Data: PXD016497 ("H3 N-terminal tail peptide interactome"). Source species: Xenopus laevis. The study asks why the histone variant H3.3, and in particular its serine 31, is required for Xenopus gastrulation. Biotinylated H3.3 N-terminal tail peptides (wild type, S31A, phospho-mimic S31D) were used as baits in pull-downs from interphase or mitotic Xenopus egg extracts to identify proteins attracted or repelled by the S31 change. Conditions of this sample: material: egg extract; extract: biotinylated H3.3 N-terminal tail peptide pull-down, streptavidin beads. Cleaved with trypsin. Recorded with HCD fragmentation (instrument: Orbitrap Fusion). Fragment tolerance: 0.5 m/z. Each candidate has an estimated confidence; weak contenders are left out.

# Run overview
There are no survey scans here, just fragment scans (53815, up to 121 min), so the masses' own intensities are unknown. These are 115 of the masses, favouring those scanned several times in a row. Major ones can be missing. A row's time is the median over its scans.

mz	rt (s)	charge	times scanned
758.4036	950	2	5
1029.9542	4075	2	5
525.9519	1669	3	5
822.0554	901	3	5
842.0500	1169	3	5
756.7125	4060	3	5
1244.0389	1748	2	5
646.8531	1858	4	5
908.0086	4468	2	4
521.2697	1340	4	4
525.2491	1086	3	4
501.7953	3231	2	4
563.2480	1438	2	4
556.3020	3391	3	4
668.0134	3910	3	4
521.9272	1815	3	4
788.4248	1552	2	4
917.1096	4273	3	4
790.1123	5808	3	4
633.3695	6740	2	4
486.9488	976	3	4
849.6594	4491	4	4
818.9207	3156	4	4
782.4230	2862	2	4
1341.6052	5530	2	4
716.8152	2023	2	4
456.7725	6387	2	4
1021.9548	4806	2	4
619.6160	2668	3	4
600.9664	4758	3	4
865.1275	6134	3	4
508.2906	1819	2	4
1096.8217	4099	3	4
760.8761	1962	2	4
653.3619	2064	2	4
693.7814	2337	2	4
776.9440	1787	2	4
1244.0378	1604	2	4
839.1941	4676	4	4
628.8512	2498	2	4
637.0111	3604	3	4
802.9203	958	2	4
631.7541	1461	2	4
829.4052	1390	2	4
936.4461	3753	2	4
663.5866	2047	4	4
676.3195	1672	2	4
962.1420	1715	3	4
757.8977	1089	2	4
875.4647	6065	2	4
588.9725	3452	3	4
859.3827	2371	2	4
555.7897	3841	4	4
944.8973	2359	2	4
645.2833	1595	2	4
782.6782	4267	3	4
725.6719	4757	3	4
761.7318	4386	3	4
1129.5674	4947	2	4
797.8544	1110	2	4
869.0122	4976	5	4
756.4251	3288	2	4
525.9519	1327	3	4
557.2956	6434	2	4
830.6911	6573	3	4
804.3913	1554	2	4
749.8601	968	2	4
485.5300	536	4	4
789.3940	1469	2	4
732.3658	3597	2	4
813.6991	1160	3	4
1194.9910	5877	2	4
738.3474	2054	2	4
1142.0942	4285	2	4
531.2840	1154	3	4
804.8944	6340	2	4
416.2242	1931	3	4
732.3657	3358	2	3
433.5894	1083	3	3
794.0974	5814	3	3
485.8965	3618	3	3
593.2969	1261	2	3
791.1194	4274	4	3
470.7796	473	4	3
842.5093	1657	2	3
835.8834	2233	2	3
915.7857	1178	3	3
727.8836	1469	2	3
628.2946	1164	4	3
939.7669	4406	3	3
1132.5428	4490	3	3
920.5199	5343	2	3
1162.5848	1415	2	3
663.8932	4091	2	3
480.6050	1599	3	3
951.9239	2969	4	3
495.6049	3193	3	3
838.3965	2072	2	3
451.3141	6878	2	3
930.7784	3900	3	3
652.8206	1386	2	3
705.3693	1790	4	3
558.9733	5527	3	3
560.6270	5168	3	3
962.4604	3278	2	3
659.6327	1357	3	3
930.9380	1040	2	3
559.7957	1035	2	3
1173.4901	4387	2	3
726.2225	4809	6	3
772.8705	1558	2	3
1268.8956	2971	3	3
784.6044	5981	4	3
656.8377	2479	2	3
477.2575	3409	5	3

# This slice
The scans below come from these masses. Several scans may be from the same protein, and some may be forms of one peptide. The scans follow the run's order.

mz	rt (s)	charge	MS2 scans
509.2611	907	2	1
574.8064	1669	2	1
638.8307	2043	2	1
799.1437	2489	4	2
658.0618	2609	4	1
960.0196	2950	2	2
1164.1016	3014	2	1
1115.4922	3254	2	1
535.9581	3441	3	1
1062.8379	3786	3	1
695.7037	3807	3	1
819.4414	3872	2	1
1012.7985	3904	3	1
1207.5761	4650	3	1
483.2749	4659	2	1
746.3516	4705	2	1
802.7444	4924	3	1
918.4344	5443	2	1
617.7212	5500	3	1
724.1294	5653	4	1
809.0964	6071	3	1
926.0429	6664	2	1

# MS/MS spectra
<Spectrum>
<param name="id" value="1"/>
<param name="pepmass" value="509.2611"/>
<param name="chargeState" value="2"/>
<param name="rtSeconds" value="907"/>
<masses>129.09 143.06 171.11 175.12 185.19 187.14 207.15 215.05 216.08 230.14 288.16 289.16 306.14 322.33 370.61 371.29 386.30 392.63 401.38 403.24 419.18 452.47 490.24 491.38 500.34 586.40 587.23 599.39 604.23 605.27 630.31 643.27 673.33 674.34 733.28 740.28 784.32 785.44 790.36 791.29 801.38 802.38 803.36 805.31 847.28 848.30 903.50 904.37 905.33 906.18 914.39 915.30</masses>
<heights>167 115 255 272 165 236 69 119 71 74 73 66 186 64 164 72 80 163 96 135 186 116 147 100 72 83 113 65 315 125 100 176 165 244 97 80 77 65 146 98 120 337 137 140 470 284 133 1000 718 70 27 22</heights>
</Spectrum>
Plausible peptides: {"LGGGENAIMR": "secure, 99%"}
From: methylcrotonoyl-CoA carboxylase (LOC108714206, A0A8J1MYD4)
Peak labels: y_1 (175.12); y_2 (306.14); y_3 (419.18); y_4 (490.24); y_5 (604.23); y_6 (733.28); y_7 (790.36); y_8 (847.28); y_9 (904.37); b_2 (171.11); b_7 (599.39); y_2-H2O (288.16); y_5-NH3 (587.23); a_2 (143.06); y_5 iso1 (605.27); y_8 iso1 (848.30); y_9 iso1 (905.33)

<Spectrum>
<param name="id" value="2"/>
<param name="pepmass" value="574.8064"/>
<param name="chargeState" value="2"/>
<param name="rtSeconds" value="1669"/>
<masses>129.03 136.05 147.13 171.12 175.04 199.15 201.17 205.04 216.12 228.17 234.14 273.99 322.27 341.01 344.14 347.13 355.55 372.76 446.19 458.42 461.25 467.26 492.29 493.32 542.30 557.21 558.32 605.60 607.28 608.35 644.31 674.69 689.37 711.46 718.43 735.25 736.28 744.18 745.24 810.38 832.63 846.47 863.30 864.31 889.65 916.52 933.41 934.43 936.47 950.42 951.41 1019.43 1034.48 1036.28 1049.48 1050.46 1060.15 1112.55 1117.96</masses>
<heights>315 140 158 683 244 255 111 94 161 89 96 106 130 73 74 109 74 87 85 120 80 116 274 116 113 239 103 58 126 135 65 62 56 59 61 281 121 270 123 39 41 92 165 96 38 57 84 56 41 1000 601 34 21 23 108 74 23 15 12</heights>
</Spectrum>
Plausible peptides: {"VVSQQDGIFR": "secure, 99%"}
From: Phosphatidylinositol-3-phosphatase SAC1 (sacm1l, Q6GM29)
Peak labels: y_1 (175.04); y_2 (322.27); y_4 (492.29); y_5 (607.28); y_6 (735.25); y_7 (863.30); y_8 (950.42); y_9 (1049.48); b_2 (199.15); b_5 (542.30); y_6-NH3 (718.43); y_7-NH3 (846.47); y_8-NH3 (933.41); b_8-NH3 (810.38); a_2 (171.12); y_4 iso1 (493.32); y_6 iso1 (736.28); y_7 iso1 (864.31); y_8-NH3 iso1 (934.43); y_8 iso1 (951.41); y_9 iso1 (1050.46)

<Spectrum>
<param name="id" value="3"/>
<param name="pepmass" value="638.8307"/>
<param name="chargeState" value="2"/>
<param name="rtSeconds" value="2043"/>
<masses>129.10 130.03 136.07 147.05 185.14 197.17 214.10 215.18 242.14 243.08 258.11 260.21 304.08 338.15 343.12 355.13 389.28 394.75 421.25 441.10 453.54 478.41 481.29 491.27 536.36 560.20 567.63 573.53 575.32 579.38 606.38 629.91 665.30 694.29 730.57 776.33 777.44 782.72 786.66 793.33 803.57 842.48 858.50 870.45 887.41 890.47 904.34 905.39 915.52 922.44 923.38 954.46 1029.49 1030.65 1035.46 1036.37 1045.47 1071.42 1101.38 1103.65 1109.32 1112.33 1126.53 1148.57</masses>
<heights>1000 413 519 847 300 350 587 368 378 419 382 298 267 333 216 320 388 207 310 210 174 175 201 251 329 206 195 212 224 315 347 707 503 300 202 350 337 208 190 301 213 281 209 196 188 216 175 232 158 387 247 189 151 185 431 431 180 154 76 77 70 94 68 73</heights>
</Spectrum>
Plausible peptides: {"QLLEQEFNQK": "secure, 99%"}
From: Rab GTPase-binding effector protein 1 (rabep1.L, A0A8J0UEB8)
Peak labels: y_1 (147.05); y_3 (389.28); y_4 (536.36); y_5 (665.30); y_6 (793.33); y_7 (922.44); y_8 (1035.46); y_9 (1148.57); b_2 (242.14); b_3 (355.13); y_1-H2O (129.10); y_7-H2O (904.34); y_7-NH3 (905.39); b_3-NH3 (338.15); b_7-H2O (870.45); a_2 (214.10); precursor-H2O^2+ (629.91); y_7 iso1 (923.38)

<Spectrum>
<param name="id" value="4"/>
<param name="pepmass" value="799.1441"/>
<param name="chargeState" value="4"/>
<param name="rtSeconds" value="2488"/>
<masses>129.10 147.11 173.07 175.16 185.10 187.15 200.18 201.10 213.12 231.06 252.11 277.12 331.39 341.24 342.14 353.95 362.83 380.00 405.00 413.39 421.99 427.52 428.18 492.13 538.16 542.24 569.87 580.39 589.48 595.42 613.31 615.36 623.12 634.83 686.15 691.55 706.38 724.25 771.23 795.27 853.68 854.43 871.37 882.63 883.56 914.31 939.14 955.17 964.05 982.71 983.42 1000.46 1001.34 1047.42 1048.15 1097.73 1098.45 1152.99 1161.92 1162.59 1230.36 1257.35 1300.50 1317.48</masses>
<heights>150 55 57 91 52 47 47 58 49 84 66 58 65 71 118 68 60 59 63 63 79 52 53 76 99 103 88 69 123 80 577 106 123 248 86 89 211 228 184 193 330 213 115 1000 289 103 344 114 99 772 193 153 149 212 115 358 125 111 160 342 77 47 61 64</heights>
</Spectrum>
Plausible peptides: {"NHQENTFETESIGPLIDHTRREEEIAK": "secure, 99%"}
From: RBR-type E3 ubiquitin transferase (XELAEV_18010214mg, A0A974DVV2)
Peak labels: y_1 (147.11); y_3 (331.39); y_5 (589.48); y_10^2+ (634.83); y_14^2+ (853.68); y_14^3+ (569.87); y_15^2+ (882.63); y_17^2+ (982.71); y_18^2+ (1047.42); y_19^2+ (1097.73); y_20^2+ (1162.59); b_2 (252.11); b_3 (380.00); b_5 (623.12); b_6 (724.25); b_6^2+ (362.83); b_7 (871.37); b_8 (1000.46); b_10 (1230.36); b_11 (1317.48); y_1-H2O (129.10); y_2-H2O (200.18); y_2-NH3 (201.10); b_4-NH3 (492.13); b_6-H2O (706.38); b_8-NH3 (983.42); b_11-NH3 (1300.50); y_16^2+ or y_24^3+ (939.14)

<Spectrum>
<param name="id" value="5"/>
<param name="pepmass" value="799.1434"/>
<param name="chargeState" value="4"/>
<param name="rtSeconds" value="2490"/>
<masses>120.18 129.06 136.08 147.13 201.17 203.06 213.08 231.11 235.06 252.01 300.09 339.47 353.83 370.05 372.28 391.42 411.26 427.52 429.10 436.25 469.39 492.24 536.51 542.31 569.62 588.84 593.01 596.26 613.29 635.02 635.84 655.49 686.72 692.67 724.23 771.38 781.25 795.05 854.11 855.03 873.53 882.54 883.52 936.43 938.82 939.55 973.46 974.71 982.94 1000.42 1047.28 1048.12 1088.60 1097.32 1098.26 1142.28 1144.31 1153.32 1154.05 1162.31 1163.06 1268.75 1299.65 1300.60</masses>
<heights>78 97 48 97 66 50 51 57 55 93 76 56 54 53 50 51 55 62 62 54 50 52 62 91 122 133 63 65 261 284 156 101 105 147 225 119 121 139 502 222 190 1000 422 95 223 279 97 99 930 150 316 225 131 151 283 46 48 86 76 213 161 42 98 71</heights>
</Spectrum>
The same precursor as scan 4 and at about the same time. Shared peaks include scan 4's y_1, y_10^2+, y_14^2+, y_14^3+, y_15^2+, y_17^2+, y_18^2+ and y_20^2+.
Plausible peptides: {"NHQENTFETESIGPLIDHTRREEEIAK": "secure, 99%"}
From: RBR-type E3 ubiquitin transferase (XELAEV_18010214mg, A0A974DVV2)
Peak labels: y_1 (147.13); y_10 (1268.75); y_10^2+ (635.02); y_14^2+ (854.11); y_14^3+ (569.62); y_15^2+ (882.54); y_15^3+ (588.84); y_17^2+ (982.94); y_17^3+ (655.49); y_18^2+ (1047.28); y_20^2+ (1162.31); b_2 (252.01); b_6 (724.23); b_7^2+ (436.25); b_8 (1000.42); y_1-H2O (129.06); y_2-NH3 (201.17); y_15-H2O^2+ (873.53); y_17-H2O^2+ (973.46); y_19-H2O^2+ (1088.60); b_2-NH3 (235.06); y_16^2+ or y_24^3+ (938.82); imm. F (120.18)

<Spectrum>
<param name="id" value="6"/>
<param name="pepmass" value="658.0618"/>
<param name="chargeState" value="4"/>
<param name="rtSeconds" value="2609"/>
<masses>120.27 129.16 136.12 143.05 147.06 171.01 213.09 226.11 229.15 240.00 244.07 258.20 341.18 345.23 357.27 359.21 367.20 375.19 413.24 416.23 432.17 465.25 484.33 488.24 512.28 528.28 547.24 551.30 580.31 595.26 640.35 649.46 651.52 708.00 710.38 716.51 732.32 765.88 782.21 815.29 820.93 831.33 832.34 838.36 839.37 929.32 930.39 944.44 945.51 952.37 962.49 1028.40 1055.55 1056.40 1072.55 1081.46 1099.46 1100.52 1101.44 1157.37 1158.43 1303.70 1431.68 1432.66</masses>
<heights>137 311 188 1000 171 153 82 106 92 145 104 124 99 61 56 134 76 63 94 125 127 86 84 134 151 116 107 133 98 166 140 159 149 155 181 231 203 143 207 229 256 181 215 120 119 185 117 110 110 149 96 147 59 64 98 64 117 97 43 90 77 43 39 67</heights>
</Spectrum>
Plausible peptides: {"GIDSEGHAANFVETEQIVHYNGNK": "secure, 99%"}
From: Phosphatidylinositol-3-phosphatase SAC1 (sacm1l, Q6GM29)
Peak labels: y_1 (147.06); y_4 (432.17); y_5 (595.26); y_6 (732.32); y_7 (831.33); y_7^2+ (416.23); y_8 (944.44); y_9 (1072.55); y_12 (1431.68); y_12^2+ (716.51); y_13^2+ (765.88); y_21^3+ (782.21); b_2 (171.01); b_9 (838.36); b_10 (952.37); b_11 (1099.46); y_1-H2O (129.16); y_2-NH3 (244.07); b_8-H2O^2+ (375.19); b_11-H2O (1081.46); a_2 (143.05); a_3 (258.20); a_4 (345.23); imm. Y (136.12); b_11 iso1 (1100.52)

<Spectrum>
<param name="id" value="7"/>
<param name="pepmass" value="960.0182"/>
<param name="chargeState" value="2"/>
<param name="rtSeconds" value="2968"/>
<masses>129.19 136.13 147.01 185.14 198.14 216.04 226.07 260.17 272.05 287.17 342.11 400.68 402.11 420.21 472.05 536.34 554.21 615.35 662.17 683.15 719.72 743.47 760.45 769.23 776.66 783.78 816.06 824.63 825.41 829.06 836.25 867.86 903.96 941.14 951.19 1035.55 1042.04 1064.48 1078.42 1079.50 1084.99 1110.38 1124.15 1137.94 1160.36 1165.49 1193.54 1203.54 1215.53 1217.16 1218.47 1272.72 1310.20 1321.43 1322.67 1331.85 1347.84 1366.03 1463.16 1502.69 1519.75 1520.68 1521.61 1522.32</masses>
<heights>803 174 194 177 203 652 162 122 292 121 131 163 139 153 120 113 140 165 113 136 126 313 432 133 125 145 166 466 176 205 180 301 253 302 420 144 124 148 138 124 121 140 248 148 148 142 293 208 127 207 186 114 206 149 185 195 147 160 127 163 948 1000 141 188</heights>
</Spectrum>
Plausible peptides: {"LASKPTQDGYDSAALLLR": "secure, 99%"}
From: RBR-type E3 ubiquitin transferase (XELAEV_18010214mg, A0A974DVV2)
Peak labels: y_7 (743.47); y_10 (1078.42); y_11 (1193.54); y_12 (1321.43); y_14 (1519.75); y_14^2+ (760.45); y_15^2+ (824.63); y_16^2+ (867.86); b_2 (185.14); b_3 (272.05); y_14-NH3 (1502.69); precursor-H2O^2+ (951.19); imm. Y (136.13); y_14 iso1 (1520.68)

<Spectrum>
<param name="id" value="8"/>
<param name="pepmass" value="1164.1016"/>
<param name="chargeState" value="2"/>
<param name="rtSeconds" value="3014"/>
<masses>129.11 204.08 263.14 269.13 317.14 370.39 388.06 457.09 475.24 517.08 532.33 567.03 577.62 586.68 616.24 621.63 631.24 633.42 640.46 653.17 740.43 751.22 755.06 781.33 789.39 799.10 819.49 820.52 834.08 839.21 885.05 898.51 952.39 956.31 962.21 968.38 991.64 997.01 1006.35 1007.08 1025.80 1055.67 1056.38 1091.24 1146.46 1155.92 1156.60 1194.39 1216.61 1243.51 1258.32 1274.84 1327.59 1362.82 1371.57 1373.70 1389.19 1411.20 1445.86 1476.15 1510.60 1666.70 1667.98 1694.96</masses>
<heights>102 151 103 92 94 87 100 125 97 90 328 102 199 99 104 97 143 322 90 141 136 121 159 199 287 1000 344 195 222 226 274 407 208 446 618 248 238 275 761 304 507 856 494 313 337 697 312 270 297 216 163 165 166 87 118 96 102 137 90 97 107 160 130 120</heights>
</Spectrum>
Plausible peptides: {"[Acetyl]-SGQSITDRITAAQHSVTGSAVAK": "secure, 99%"}
From: Phosphatidylinositol-binding clathrin assembly protein (picalml.L, A0A8J1LHX3)
Peak labels: y_3 (317.14); y_5 (475.24); y_6 (532.33); y_7 (633.42); y_9 (819.49); y_14 (1327.59); y_16^2+ (799.10); y_20^2+ (1007.08); b_6 (616.24); b_12 (1243.51); b_13 (1371.57); b_14^2+ (755.06); b_16 (1694.96); b_17^2+ (898.51); b_21^2+ (1055.67); b_22^2+ (1091.24); y_1-H2O (129.11); y_9 iso1 (820.52)

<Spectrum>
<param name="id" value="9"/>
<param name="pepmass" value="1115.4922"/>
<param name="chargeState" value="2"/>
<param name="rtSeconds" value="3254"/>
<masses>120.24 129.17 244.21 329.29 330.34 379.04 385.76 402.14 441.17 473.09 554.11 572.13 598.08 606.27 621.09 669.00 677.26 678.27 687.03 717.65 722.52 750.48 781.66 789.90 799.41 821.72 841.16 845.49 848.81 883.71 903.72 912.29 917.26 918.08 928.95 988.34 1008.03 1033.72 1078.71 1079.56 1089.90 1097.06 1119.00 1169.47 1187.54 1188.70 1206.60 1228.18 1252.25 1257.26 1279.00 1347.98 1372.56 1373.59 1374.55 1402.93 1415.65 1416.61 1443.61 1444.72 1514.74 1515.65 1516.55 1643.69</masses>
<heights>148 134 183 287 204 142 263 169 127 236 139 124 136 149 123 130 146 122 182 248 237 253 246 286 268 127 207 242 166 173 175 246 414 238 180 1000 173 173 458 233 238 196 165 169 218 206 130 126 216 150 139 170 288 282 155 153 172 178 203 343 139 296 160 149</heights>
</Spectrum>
Plausible peptides: {"SNQNSRTEAPTWAAQDSGFY": "secure, 99%"}
From: Eukaryotic translation initiation factor 3 subunit E-B (eif3e-b, Q3B8M3)
Peak labels: y_4 (473.09); b_8 (917.26); b_9 (988.34); b_12 (1372.56); b_13 (1443.61); b_14 (1514.74); b_11-NH3 (1169.47); b_8 iso1 (918.08); b_12 iso1 (1373.59)

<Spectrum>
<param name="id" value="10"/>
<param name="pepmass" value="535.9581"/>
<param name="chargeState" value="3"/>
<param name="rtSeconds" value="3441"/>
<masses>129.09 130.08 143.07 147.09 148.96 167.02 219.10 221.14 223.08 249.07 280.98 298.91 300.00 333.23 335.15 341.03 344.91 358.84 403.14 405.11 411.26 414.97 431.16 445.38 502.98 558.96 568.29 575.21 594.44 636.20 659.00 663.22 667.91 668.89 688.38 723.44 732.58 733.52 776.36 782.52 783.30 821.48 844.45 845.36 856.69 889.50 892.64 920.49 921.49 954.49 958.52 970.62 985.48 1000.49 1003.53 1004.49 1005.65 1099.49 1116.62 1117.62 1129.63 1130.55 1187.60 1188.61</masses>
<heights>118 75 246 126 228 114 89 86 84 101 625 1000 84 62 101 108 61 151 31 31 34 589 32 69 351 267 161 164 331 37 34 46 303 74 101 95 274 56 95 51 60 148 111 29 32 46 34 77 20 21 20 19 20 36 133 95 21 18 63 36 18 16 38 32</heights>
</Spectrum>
Plausible peptides: {"AAEFALNILRGDTSK": "secure, 99%"}
From: Interferon-inducible double-stranded RNA-dependent protein kinase activator A homolog A (prkra-a, Q7ZYA5) (or a close relative)
Peak labels: y_1 (147.09); y_3 (335.15); y_6 (663.22); y_7 (776.36); y_8 (889.50); y_8^2+ (445.38); y_9 (1003.53); y_10 (1116.62); y_10^2+ (558.96); y_11 (1187.60); y_11^2+ (594.44); y_12^2+ (667.91); y_13^2+ (732.58); b_2 (143.07); b_10 (1099.49); b_12^2+ (636.20); y_1-H2O (129.09); y_9-H2O (985.48); y_12-H2O^2+ (659.00); y_13-H2O^2+ (723.44); a_6 (575.21); y_9 iso1 (1004.49); y_10 iso1 (1117.62); y_11 iso1 (1188.61)

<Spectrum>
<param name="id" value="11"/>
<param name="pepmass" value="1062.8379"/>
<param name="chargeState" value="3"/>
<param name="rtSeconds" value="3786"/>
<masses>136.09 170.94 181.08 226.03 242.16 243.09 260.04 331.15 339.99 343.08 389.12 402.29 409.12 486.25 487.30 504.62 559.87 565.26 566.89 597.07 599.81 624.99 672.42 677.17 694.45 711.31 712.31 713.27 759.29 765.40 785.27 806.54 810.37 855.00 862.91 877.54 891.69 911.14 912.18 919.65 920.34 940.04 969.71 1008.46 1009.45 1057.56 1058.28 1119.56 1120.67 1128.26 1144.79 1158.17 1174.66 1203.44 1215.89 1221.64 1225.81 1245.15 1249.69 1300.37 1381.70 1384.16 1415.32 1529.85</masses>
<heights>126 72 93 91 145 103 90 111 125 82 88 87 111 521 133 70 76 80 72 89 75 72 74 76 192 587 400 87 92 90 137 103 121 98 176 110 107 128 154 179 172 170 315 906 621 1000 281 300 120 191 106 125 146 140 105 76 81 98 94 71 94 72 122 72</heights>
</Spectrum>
Plausible peptides: {"TSAYESIDQHDNFTDNVLQPTVPQPNQK": "probable, 90%"}
From: a variant or close relative of Phosphatidylinositol-binding clathrin assembly protein (picalml.L, A0A8J1LHX3)
Peak labels: y_3 (389.12); y_4 (486.25); y_6 (711.31); y_7 (810.37); y_9 (1008.46); y_9^2+ (504.62); y_11 (1249.69); b_3 (260.04); b_10^2+ (566.89); b_15^2+ (862.91); b_16^2+ (919.65); b_17^2+ (969.71); y_10-NH3 (1119.56); y_10-H2O^2+ (559.87); b_2-H2O (170.94); b_3-H2O (242.16); imm. Y (136.09); y_4 iso1 (487.30); y_9 iso1 (1009.45); y_10-NH3 iso1 (1120.67)

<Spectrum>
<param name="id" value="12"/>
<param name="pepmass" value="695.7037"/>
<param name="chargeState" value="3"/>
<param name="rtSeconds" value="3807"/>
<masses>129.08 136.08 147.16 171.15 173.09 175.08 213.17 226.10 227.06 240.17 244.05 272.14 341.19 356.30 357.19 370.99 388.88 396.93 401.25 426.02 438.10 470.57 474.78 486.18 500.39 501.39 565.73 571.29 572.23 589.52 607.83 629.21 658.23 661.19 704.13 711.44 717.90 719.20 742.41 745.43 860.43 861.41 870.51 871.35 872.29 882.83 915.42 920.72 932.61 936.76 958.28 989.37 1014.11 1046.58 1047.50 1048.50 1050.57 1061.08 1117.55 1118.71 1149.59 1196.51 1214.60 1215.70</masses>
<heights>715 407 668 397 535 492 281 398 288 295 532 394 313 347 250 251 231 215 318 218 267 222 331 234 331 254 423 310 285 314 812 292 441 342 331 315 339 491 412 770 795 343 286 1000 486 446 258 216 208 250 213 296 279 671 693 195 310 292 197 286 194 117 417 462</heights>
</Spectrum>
Plausible peptides: {"KQVWSLEPAGEDSSAVLLR": "secure, 99%"}
From: Fascin (FSCN1, Q6AZJ6)
Peak labels: y_1 (175.08); y_3 (401.25); y_4 (500.39); y_5 (571.29); y_7 (745.43); y_8 (860.43); y_9 (989.37); y_10 (1046.58); y_11 (1117.55); y_12 (1214.60); y_12^2+ (607.83); y_17^2+ (915.42); b_2^2+ (129.08); b_3 (356.30); b_5 (629.21); b_6 (742.41); b_7 (871.35); b_2-NH3 (240.17); y_8 iso1 (861.41); b_7 iso1 (872.29)

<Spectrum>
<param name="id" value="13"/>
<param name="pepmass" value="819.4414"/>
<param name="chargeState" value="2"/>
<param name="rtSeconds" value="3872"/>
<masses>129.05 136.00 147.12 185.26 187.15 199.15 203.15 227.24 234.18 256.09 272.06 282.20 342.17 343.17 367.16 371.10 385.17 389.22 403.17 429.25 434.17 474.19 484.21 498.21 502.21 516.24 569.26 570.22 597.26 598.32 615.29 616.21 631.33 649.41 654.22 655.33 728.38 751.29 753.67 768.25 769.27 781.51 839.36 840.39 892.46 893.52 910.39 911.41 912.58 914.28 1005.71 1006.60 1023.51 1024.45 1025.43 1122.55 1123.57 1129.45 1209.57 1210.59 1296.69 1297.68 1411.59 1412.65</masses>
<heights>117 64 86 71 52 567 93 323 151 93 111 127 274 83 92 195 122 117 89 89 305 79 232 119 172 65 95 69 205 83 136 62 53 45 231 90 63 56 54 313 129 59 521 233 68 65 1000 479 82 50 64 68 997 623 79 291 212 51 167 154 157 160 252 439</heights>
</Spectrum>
Plausible peptides: {"LLDSSVIAANGYSLSK": "secure, 99%"}
From: MGC86501 protein (zpy1.S, Q66IN3)
Peak labels: y_1 (147.12); y_2 (234.18); y_4 (434.17); y_6 (654.22); y_7 (768.25); y_8 (839.36); y_9 (910.39); y_10 (1023.51); y_11 (1122.55); y_12 (1209.57); y_13 (1296.69); y_14 (1411.59); b_2 (227.24); b_3 (342.17); b_4 (429.25); b_5 (516.24); b_6 (615.29); b_7 (728.38); y_1-H2O (129.05); y_7-NH3 (751.29); y_9-H2O (892.46); y_10-NH3 (1006.60); b_5-H2O (498.21); b_8-H2O (781.51); a_2 (199.15); y_5 or b_6-H2O (597.26); imm. Y (136.00); b_6 iso1 (616.21); y_6 iso1 (655.33); y_7 iso1 (769.27); y_8 iso1 (840.39); y_9 iso1 (911.41); y_10 iso1 (1024.45); y_11 iso1 (1123.57); y_12 iso1 (1210.59); y_13 iso1 (1297.68)

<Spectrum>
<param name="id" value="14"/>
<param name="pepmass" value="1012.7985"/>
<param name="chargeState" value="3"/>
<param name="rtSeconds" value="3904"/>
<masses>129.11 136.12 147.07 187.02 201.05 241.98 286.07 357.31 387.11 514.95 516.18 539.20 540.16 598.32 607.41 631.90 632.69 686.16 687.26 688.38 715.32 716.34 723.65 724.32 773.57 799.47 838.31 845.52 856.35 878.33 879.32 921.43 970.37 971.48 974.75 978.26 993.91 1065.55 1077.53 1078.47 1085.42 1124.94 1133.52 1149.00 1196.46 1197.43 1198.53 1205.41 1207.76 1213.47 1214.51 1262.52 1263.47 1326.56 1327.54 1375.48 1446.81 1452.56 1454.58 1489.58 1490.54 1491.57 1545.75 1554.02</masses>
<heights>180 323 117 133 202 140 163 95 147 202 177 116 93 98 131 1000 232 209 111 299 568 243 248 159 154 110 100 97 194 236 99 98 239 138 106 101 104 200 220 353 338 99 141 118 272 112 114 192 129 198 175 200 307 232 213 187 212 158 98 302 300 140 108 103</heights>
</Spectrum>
Plausible peptides: {"RENDAEYQAQGLAVYLQDNGITCPHCK": "secure, 99%"}
From: RBR-type E3 ubiquitin transferase (XELAEV_18010214mg, A0A974DVV2)
Peak labels: y_1 (147.07); y_3 (387.11); y_6 (688.38); b_2 (286.07); b_6 (715.32); b_7 (878.33); b_9 (1077.53); b_9^2+ (539.20); b_10 (1205.41); b_11 (1262.52); b_11^2+ (631.90); b_12 (1375.48); b_13 (1446.81); b_13^2+ (724.32); b_14 (1545.75); b_14^2+ (773.57); y_11-NH3 (1198.53); a_1 or y_1-H2O (129.11); imm. Y (136.12); b_6 iso1 (716.34); b_7 iso1 (879.32)

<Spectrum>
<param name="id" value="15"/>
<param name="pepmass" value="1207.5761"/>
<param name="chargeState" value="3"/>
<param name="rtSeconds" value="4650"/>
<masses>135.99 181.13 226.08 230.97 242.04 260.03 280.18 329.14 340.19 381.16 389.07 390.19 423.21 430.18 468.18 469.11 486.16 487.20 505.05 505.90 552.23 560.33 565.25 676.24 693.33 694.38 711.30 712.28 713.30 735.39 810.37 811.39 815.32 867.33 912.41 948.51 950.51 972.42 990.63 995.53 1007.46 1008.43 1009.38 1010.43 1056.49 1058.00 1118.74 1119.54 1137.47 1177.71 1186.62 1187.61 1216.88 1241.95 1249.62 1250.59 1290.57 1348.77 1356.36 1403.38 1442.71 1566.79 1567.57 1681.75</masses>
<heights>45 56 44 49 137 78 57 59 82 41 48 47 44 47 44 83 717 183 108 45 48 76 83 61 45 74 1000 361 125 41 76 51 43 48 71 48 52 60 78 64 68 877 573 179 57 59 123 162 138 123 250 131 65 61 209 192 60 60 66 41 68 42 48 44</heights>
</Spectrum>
Plausible peptides: {"TSAYESIDQHGTLYDNFTDNVLQPTVPQPNQK": "secure, 99%"}
From: Phosphatidylinositol-binding clathrin assembly protein (picalml.L, A0A8J1LHX3)
Peak labels: y_3 (389.07); y_4 (486.16); y_6 (711.30); y_7 (810.37); y_9 (1008.43); y_9^2+ (505.05); y_11 (1249.62); y_12 (1348.77); b_3 (260.03); b_4 (423.21); b_5 (552.23); b_8 (867.33); b_12 (1290.57); b_15 (1681.75); b_20^2+ (1137.47); b_21^2+ (1186.62); y_4-H2O (468.18); y_4-NH3 (469.11); y_6-H2O (693.33); y_10-NH3 (1119.54); b_3-H2O (242.04); b_21-H2O^2+ (1177.71); imm. Y (135.99); y_4 iso1 (487.20); y_6 iso1 (712.28); y_7 iso1 (811.39); y_9 iso1 (1009.38); y_11 iso1 (1250.59)

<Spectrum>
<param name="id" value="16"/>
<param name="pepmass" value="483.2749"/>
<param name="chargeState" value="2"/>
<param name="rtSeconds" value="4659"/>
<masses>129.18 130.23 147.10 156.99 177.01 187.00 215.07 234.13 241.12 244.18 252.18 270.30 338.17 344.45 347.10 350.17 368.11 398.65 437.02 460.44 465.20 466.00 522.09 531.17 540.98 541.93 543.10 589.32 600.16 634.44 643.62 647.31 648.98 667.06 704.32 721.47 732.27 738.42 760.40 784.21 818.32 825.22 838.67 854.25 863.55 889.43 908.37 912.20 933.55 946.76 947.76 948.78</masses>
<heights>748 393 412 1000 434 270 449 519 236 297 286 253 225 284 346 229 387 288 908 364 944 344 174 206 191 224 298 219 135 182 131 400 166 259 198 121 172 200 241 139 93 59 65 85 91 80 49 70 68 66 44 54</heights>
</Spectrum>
Plausible peptides: {"LHSSPPLSK": "favoured, 75%", "anything else": "outside chance, 25%"}
From: Probable JmjC domain-containing histone demethylation protein 2C (jmjd1c.L, A0A8J0TAD5), if the peptide is right
Peak labels: y_1 (147.10); y_2 (234.13); y_3 (347.10); b_3 (338.17); b_5 (522.09); b_7 (732.27); y_1-H2O (129.18)

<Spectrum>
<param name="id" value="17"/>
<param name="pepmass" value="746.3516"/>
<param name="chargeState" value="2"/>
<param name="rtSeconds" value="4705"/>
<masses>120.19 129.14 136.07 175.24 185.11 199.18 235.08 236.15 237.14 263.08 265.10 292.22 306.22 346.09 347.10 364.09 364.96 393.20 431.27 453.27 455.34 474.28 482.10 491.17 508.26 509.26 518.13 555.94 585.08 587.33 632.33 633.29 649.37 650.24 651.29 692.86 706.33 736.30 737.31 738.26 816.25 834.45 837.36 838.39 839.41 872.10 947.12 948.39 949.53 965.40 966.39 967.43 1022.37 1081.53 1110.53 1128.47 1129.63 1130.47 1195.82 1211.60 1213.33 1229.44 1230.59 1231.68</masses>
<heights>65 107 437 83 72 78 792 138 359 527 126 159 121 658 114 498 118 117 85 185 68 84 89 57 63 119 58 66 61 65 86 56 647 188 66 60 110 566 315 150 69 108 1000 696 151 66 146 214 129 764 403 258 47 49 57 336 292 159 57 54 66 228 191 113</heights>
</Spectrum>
Plausible peptides: {"DFTYQTSPVFRM": "secure, 99%"}
From: methylcrotonoyl-CoA carboxylase (LOC108714206, A0A8J1MYD4)
Peak labels: y_2 (306.22); y_3 (453.27); y_5 (649.37); y_6 (736.30); y_7 (837.36); y_8 (965.40); y_9 (1128.47); y_10 (1229.44); b_2 (263.08); b_3 (364.09); y_5-NH3 (632.33); y_8-NH3 (948.39); y_8-H2O^2+ (474.28); y_9-H2O (1110.53); y_10-H2O (1211.60); b_3-H2O (346.09); b_4-H2O (509.26); b_9-NH3 (1022.37); a_2 (235.08); imm. F (120.19); imm. Y (136.07); b_3 iso1 (364.96); y_5 iso1 (650.24); y_7 iso1 (838.39); y_8-NH3 iso1 (949.53); y_8 iso1 (966.39); y_9 iso1 (1129.63); y_10 iso1 (1230.59)

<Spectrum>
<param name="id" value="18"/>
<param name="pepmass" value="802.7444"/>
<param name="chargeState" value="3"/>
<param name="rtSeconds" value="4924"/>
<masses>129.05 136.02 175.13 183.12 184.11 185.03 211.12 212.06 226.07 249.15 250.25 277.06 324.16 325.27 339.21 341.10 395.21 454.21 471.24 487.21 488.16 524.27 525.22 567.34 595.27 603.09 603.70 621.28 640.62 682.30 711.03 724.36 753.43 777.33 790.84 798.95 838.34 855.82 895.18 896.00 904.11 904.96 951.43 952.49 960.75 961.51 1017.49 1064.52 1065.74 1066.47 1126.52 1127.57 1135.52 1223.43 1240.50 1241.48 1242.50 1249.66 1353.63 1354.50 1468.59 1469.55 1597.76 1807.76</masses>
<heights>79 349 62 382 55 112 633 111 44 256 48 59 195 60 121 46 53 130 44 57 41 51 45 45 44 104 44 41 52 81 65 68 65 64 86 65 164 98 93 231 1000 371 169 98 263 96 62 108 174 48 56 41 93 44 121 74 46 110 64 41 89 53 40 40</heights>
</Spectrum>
Plausible peptides: {"YLPLLPLQDLNEDEASYKER": "secure, 99%"}
From: RBR-type E3 ubiquitin transferase (XELAEV_18010214mg, A0A974DVV2)
Peak labels: y_1 (175.13); y_4 (595.27); y_5 (682.30); y_6 (753.43); y_9 (1126.52); y_10 (1240.50); y_11 (1353.63); y_12 (1468.59); y_13^2+ (798.95); y_14^2+ (855.82); y_15^2+ (904.11); y_15^3+ (603.09); y_16^2+ (960.75); y_17^2+ (1017.49); y_18^2+ (1065.74); y_18^3+ (711.03); b_2 (277.06); b_4 (487.21); y_10-NH3 (1223.43); y_15-H2O^2+ (895.18); y_16-H2O^2+ (951.43); a_2 (249.15); imm. Y (136.02); y_9 iso1 (1127.57); y_10 iso1 (1241.48); y_11 iso1 (1354.50); y_12 iso1 (1469.55)

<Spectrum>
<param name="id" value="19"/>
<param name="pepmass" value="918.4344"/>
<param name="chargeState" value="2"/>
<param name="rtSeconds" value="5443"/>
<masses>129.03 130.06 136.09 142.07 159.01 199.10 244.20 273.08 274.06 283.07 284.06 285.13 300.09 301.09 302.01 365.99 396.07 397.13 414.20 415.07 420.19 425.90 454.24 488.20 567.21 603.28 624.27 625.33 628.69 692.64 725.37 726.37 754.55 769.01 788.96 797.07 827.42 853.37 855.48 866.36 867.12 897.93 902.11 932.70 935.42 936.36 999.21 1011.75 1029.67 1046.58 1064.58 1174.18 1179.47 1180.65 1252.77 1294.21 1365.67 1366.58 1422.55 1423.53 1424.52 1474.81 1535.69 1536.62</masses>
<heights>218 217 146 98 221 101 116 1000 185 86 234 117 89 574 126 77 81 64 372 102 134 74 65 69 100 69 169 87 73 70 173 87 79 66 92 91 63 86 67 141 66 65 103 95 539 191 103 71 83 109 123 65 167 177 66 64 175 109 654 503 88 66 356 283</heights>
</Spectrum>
Plausible peptides: {"NWLGGEDEPLTGFSWK": "secure, 99%"}
From: Atlastin-3 isoform X1 (atl3.L, A0A8J0V0N4)
Peak labels: y_3 (420.19); y_4 (567.21); y_5 (624.27); y_6 (725.37); y_8 (935.42); y_9 (1064.58); y_10 (1179.47); y_12 (1365.67); y_13 (1422.55); y_14 (1535.69); b_2 (301.09); b_3 (414.20); y_1-H2O (129.03); y_9-H2O (1046.58); b_2-H2O (283.07); b_2-NH3 (284.06); b_3-H2O (396.07); b_4-NH3 (454.24); a_2 (273.08); imm. W (159.01); b_3 iso1 (415.07); y_5 iso1 (625.33); y_6 iso1 (726.37); y_8 iso1 (936.36); y_12 iso1 (1366.58); y_13 iso1 (1423.53); y_14 iso1 (1536.62)

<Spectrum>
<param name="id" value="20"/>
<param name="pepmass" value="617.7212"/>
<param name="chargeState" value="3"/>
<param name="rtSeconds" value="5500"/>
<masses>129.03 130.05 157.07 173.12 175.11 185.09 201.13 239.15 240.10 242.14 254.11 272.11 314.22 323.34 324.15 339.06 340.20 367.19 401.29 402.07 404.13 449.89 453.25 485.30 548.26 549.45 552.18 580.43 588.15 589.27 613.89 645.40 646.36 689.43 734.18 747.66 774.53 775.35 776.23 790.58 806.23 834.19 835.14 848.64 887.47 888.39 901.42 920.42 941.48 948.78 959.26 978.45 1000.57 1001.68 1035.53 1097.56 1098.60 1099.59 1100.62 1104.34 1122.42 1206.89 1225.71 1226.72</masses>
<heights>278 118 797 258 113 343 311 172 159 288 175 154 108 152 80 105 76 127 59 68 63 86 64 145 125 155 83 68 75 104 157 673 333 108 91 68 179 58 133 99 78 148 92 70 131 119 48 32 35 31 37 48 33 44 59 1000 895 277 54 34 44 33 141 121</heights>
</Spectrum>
Plausible peptides: {"ALSILQKPLLEPFLIR": "secure, 99%"}
From: RBR-type E3 ubiquitin transferase (XELAEV_18010214mg, A0A974DVV2)
Peak labels: y_1 (175.11); y_3 (401.29); y_3^2+ (201.13); y_4 (548.26); y_5 (645.40); y_5^2+ (323.34); y_6 (774.53); y_7 (887.47); y_8 (1000.57); y_9 (1097.56); y_9^2+ (549.45); y_10 (1225.71); y_12^2+ (734.18); y_13^2+ (790.58); y_14^2+ (834.19); b_2 (185.09); b_3 (272.11); b_11 (1206.89); b_3-H2O (254.11); b_4-H2O (367.19); a_2 or y_1-H2O (157.07); y_5 iso1 (646.36); y_6 iso1 (775.35); y_10 iso1 (1226.72)

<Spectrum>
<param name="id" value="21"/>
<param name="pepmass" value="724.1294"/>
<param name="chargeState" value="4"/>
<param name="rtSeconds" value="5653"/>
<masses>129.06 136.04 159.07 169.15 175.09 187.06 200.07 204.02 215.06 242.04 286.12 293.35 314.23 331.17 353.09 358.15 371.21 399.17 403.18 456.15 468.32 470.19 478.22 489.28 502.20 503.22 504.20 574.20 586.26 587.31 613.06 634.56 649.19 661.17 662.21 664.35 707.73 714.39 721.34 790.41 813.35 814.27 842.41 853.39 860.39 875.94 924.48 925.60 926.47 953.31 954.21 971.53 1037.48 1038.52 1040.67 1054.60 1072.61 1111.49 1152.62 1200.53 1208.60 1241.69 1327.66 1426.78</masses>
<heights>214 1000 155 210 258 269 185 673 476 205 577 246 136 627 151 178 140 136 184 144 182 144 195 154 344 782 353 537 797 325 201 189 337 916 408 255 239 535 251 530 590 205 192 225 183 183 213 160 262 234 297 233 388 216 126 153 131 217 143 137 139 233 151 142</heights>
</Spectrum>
Plausible peptides: {"VDALSTLGFPDKDKVVAALYESAGDVGR": "secure, 99%"}
From: RBR-type E3 ubiquitin transferase (XELAEV_18010214mg, A0A974DVV2)
Peak labels: y_1 (175.09); y_3 (331.17); y_5 (503.22); y_6 (574.20); y_7 (661.17); y_8 (790.41); y_9 (953.31); y_12 (1208.60); y_19^3+ (664.35); b_2 (215.06); b_3 (286.12); b_4 (399.17); b_4^2+ (200.07); b_17^3+ (586.26); b_19^2+ (971.53); y_3-NH3 (314.23); a_2 (187.06); a_4 (371.21); imm. Y (136.04); y_5 iso1 (504.20); y_7 iso1 (662.21)

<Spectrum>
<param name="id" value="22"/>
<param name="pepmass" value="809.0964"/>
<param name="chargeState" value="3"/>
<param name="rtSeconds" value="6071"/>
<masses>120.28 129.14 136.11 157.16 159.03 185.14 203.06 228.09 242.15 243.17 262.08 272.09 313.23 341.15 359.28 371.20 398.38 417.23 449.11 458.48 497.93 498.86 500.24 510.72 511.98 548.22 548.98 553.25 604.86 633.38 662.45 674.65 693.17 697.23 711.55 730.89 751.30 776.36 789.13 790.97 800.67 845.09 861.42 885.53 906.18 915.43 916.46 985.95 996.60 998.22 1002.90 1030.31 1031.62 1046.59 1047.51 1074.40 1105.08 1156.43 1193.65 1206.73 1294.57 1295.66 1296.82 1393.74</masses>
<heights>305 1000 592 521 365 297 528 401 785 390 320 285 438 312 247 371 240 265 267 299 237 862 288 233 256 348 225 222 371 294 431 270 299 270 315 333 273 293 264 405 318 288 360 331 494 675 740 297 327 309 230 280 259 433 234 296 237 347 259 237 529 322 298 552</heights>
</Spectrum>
Plausible peptides: {"LAGVIEDYGLVTFMPLSIKDDK selected as M+1": "secure, 99%"}
From: GPN-loop GTPase 2 (gpn2, Q66KF6)
Peak labels: y_2 (262.08); y_8 (915.43); y_8^2+ (458.48); y_9 (1046.59); y_10 (1193.65); y_11 (1294.57); y_12 (1393.74); y_12^2+ (697.23); y_17^2+ (985.95); y_21^2+ (1156.43); b_2 (185.14); b_3 (242.15); b_4 (341.15); b_8 (861.42); b_10 (1031.62); y_1-H2O (129.14); a_2 (157.16); imm. Y (136.11); y_9 iso1 (1047.51); y_11 iso1 (1295.66)

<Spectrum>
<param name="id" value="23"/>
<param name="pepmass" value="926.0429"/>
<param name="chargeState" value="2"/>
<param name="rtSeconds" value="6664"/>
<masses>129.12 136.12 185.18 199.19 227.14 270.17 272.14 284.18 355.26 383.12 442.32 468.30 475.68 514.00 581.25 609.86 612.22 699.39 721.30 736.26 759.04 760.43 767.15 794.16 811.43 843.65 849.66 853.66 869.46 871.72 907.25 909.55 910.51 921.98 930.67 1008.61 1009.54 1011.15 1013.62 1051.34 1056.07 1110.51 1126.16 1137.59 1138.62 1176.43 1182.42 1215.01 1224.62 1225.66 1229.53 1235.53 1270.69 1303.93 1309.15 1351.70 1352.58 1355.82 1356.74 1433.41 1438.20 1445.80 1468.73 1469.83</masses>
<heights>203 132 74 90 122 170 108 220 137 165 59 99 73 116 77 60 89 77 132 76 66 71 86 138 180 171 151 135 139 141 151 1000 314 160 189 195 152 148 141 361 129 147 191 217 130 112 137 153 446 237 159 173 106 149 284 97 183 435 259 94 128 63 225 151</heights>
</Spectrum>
Plausible peptides: {"LLGVLMSEVPLSLNIPR": "secure, 99%"}
From: RBR-type E3 ubiquitin transferase (XELAEV_18010214mg, A0A974DVV2)
Peak labels: y_2 (272.14); y_5 (612.22); y_6 (699.39); y_8 (909.55); y_9 (1008.61); y_10 (1137.59); y_11 (1224.62); y_12 (1355.82); y_13 (1468.73); y_16^2+ (869.46); b_2 (227.14); b_3 (284.18); b_4 (383.12); a_2 (199.19); a_4 (355.26); a_5 (468.30); y_8 iso1 (910.51); y_9 iso1 (1009.54); y_10 iso1 (1138.62); y_11 iso1 (1225.66); y_12 iso1 (1356.74); y_13 iso1 (1469.83)

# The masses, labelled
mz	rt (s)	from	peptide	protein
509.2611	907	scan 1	LGGGENAIMR	methylcrotonoyl-CoA carboxylase (A0A8J1MYD4)
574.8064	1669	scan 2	VVSQQDGIFR	sacm1l
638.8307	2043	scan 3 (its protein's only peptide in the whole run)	QLLEQEFNQK	rabep1.L (rests on one peptide)
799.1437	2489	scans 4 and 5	NHQENTFETESIGPLIDHTRREEEIAK	RBR-type E3 ubiquitin transferase (A0A974DVV2)
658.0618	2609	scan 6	GIDSEGHAANFVETEQIVHYNGNK	sacm1l
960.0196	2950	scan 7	LASKPTQDGYDSAALLLR	RBR-type E3 ubiquitin transferase (A0A974DVV2)
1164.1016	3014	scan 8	[Acetyl]-SGQSITDRITAAQHSVTGSAVAK	picalml.L
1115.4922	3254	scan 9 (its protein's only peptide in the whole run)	SNQNSRTEAPTWAAQDSGFY	eif3e-b (rests on one peptide)
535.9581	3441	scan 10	AAEFALNILRGDTSK	prkra-a (or a close relative)
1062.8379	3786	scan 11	TSAYESIDQHDNFTDNVLQPTVPQPNQK	a variant or close relative of picalml.L
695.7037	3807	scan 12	KQVWSLEPAGEDSSAVLLR	FSCN1
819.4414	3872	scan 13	LLDSSVIAANGYSLSK	zpy1.S
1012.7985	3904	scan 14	RENDAEYQAQGLAVYLQDNGITCPHCK	RBR-type E3 ubiquitin transferase (A0A974DVV2)
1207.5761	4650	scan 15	TSAYESIDQHGTLYDNFTDNVLQPTVPQPNQK	picalml.L
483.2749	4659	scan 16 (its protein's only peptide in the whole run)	LHSSPPLSK (uncertain)	jmjd1c.L, if the peptide is right (rests on one peptide)
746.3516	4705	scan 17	DFTYQTSPVFRM	methylcrotonoyl-CoA carboxylase (A0A8J1MYD4)
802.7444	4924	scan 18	YLPLLPLQDLNEDEASYKER	RBR-type E3 ubiquitin transferase (A0A974DVV2)
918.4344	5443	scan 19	NWLGGEDEPLTGFSWK	atl3.L
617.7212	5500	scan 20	ALSILQKPLLEPFLIR	RBR-type E3 ubiquitin transferase (A0A974DVV2)
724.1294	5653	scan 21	VDALSTLGFPDKDKVVAALYESAGDVGR	RBR-type E3 ubiquitin transferase (A0A974DVV2)
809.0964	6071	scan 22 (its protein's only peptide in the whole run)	LAGVIEDYGLVTFMPLSIKDDK selected as M+1	gpn2 (rests on one peptide)
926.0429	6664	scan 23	LLGVLMSEVPLSLNIPR	RBR-type E3 ubiquitin transferase (A0A974DVV2)

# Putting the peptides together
- Scans 1 and 17: 2 peptides of methylcrotonoyl-CoA carboxylase (LOC108714206, A0A8J1MYD4). These scans cover residues 71-80 and 561-572 of its 572 residues.
- Scans 2 and 6: 2 peptides of Phosphatidylinositol-3-phosphatase SAC1 (sacm1l, Q6GM29). These scans cover residues 226-249 and 376-385 of its 586 residues.
- Scans 4, 5, 7, 14, 18, 20, 21 and 23: 7 peptides of RBR-type E3 ubiquitin transferase (XELAEV_18010214mg, A0A974DVV2). These scans cover residues 348-365, 391-417, 566-609, 834-860 and 1018-1054 of its 1057 residues.
- Scans 8, 11 and 15: 3 peptides of Phosphatidylinositol-binding clathrin assembly protein (picalml.L, A0A8J1LHX3) or of its close relatives.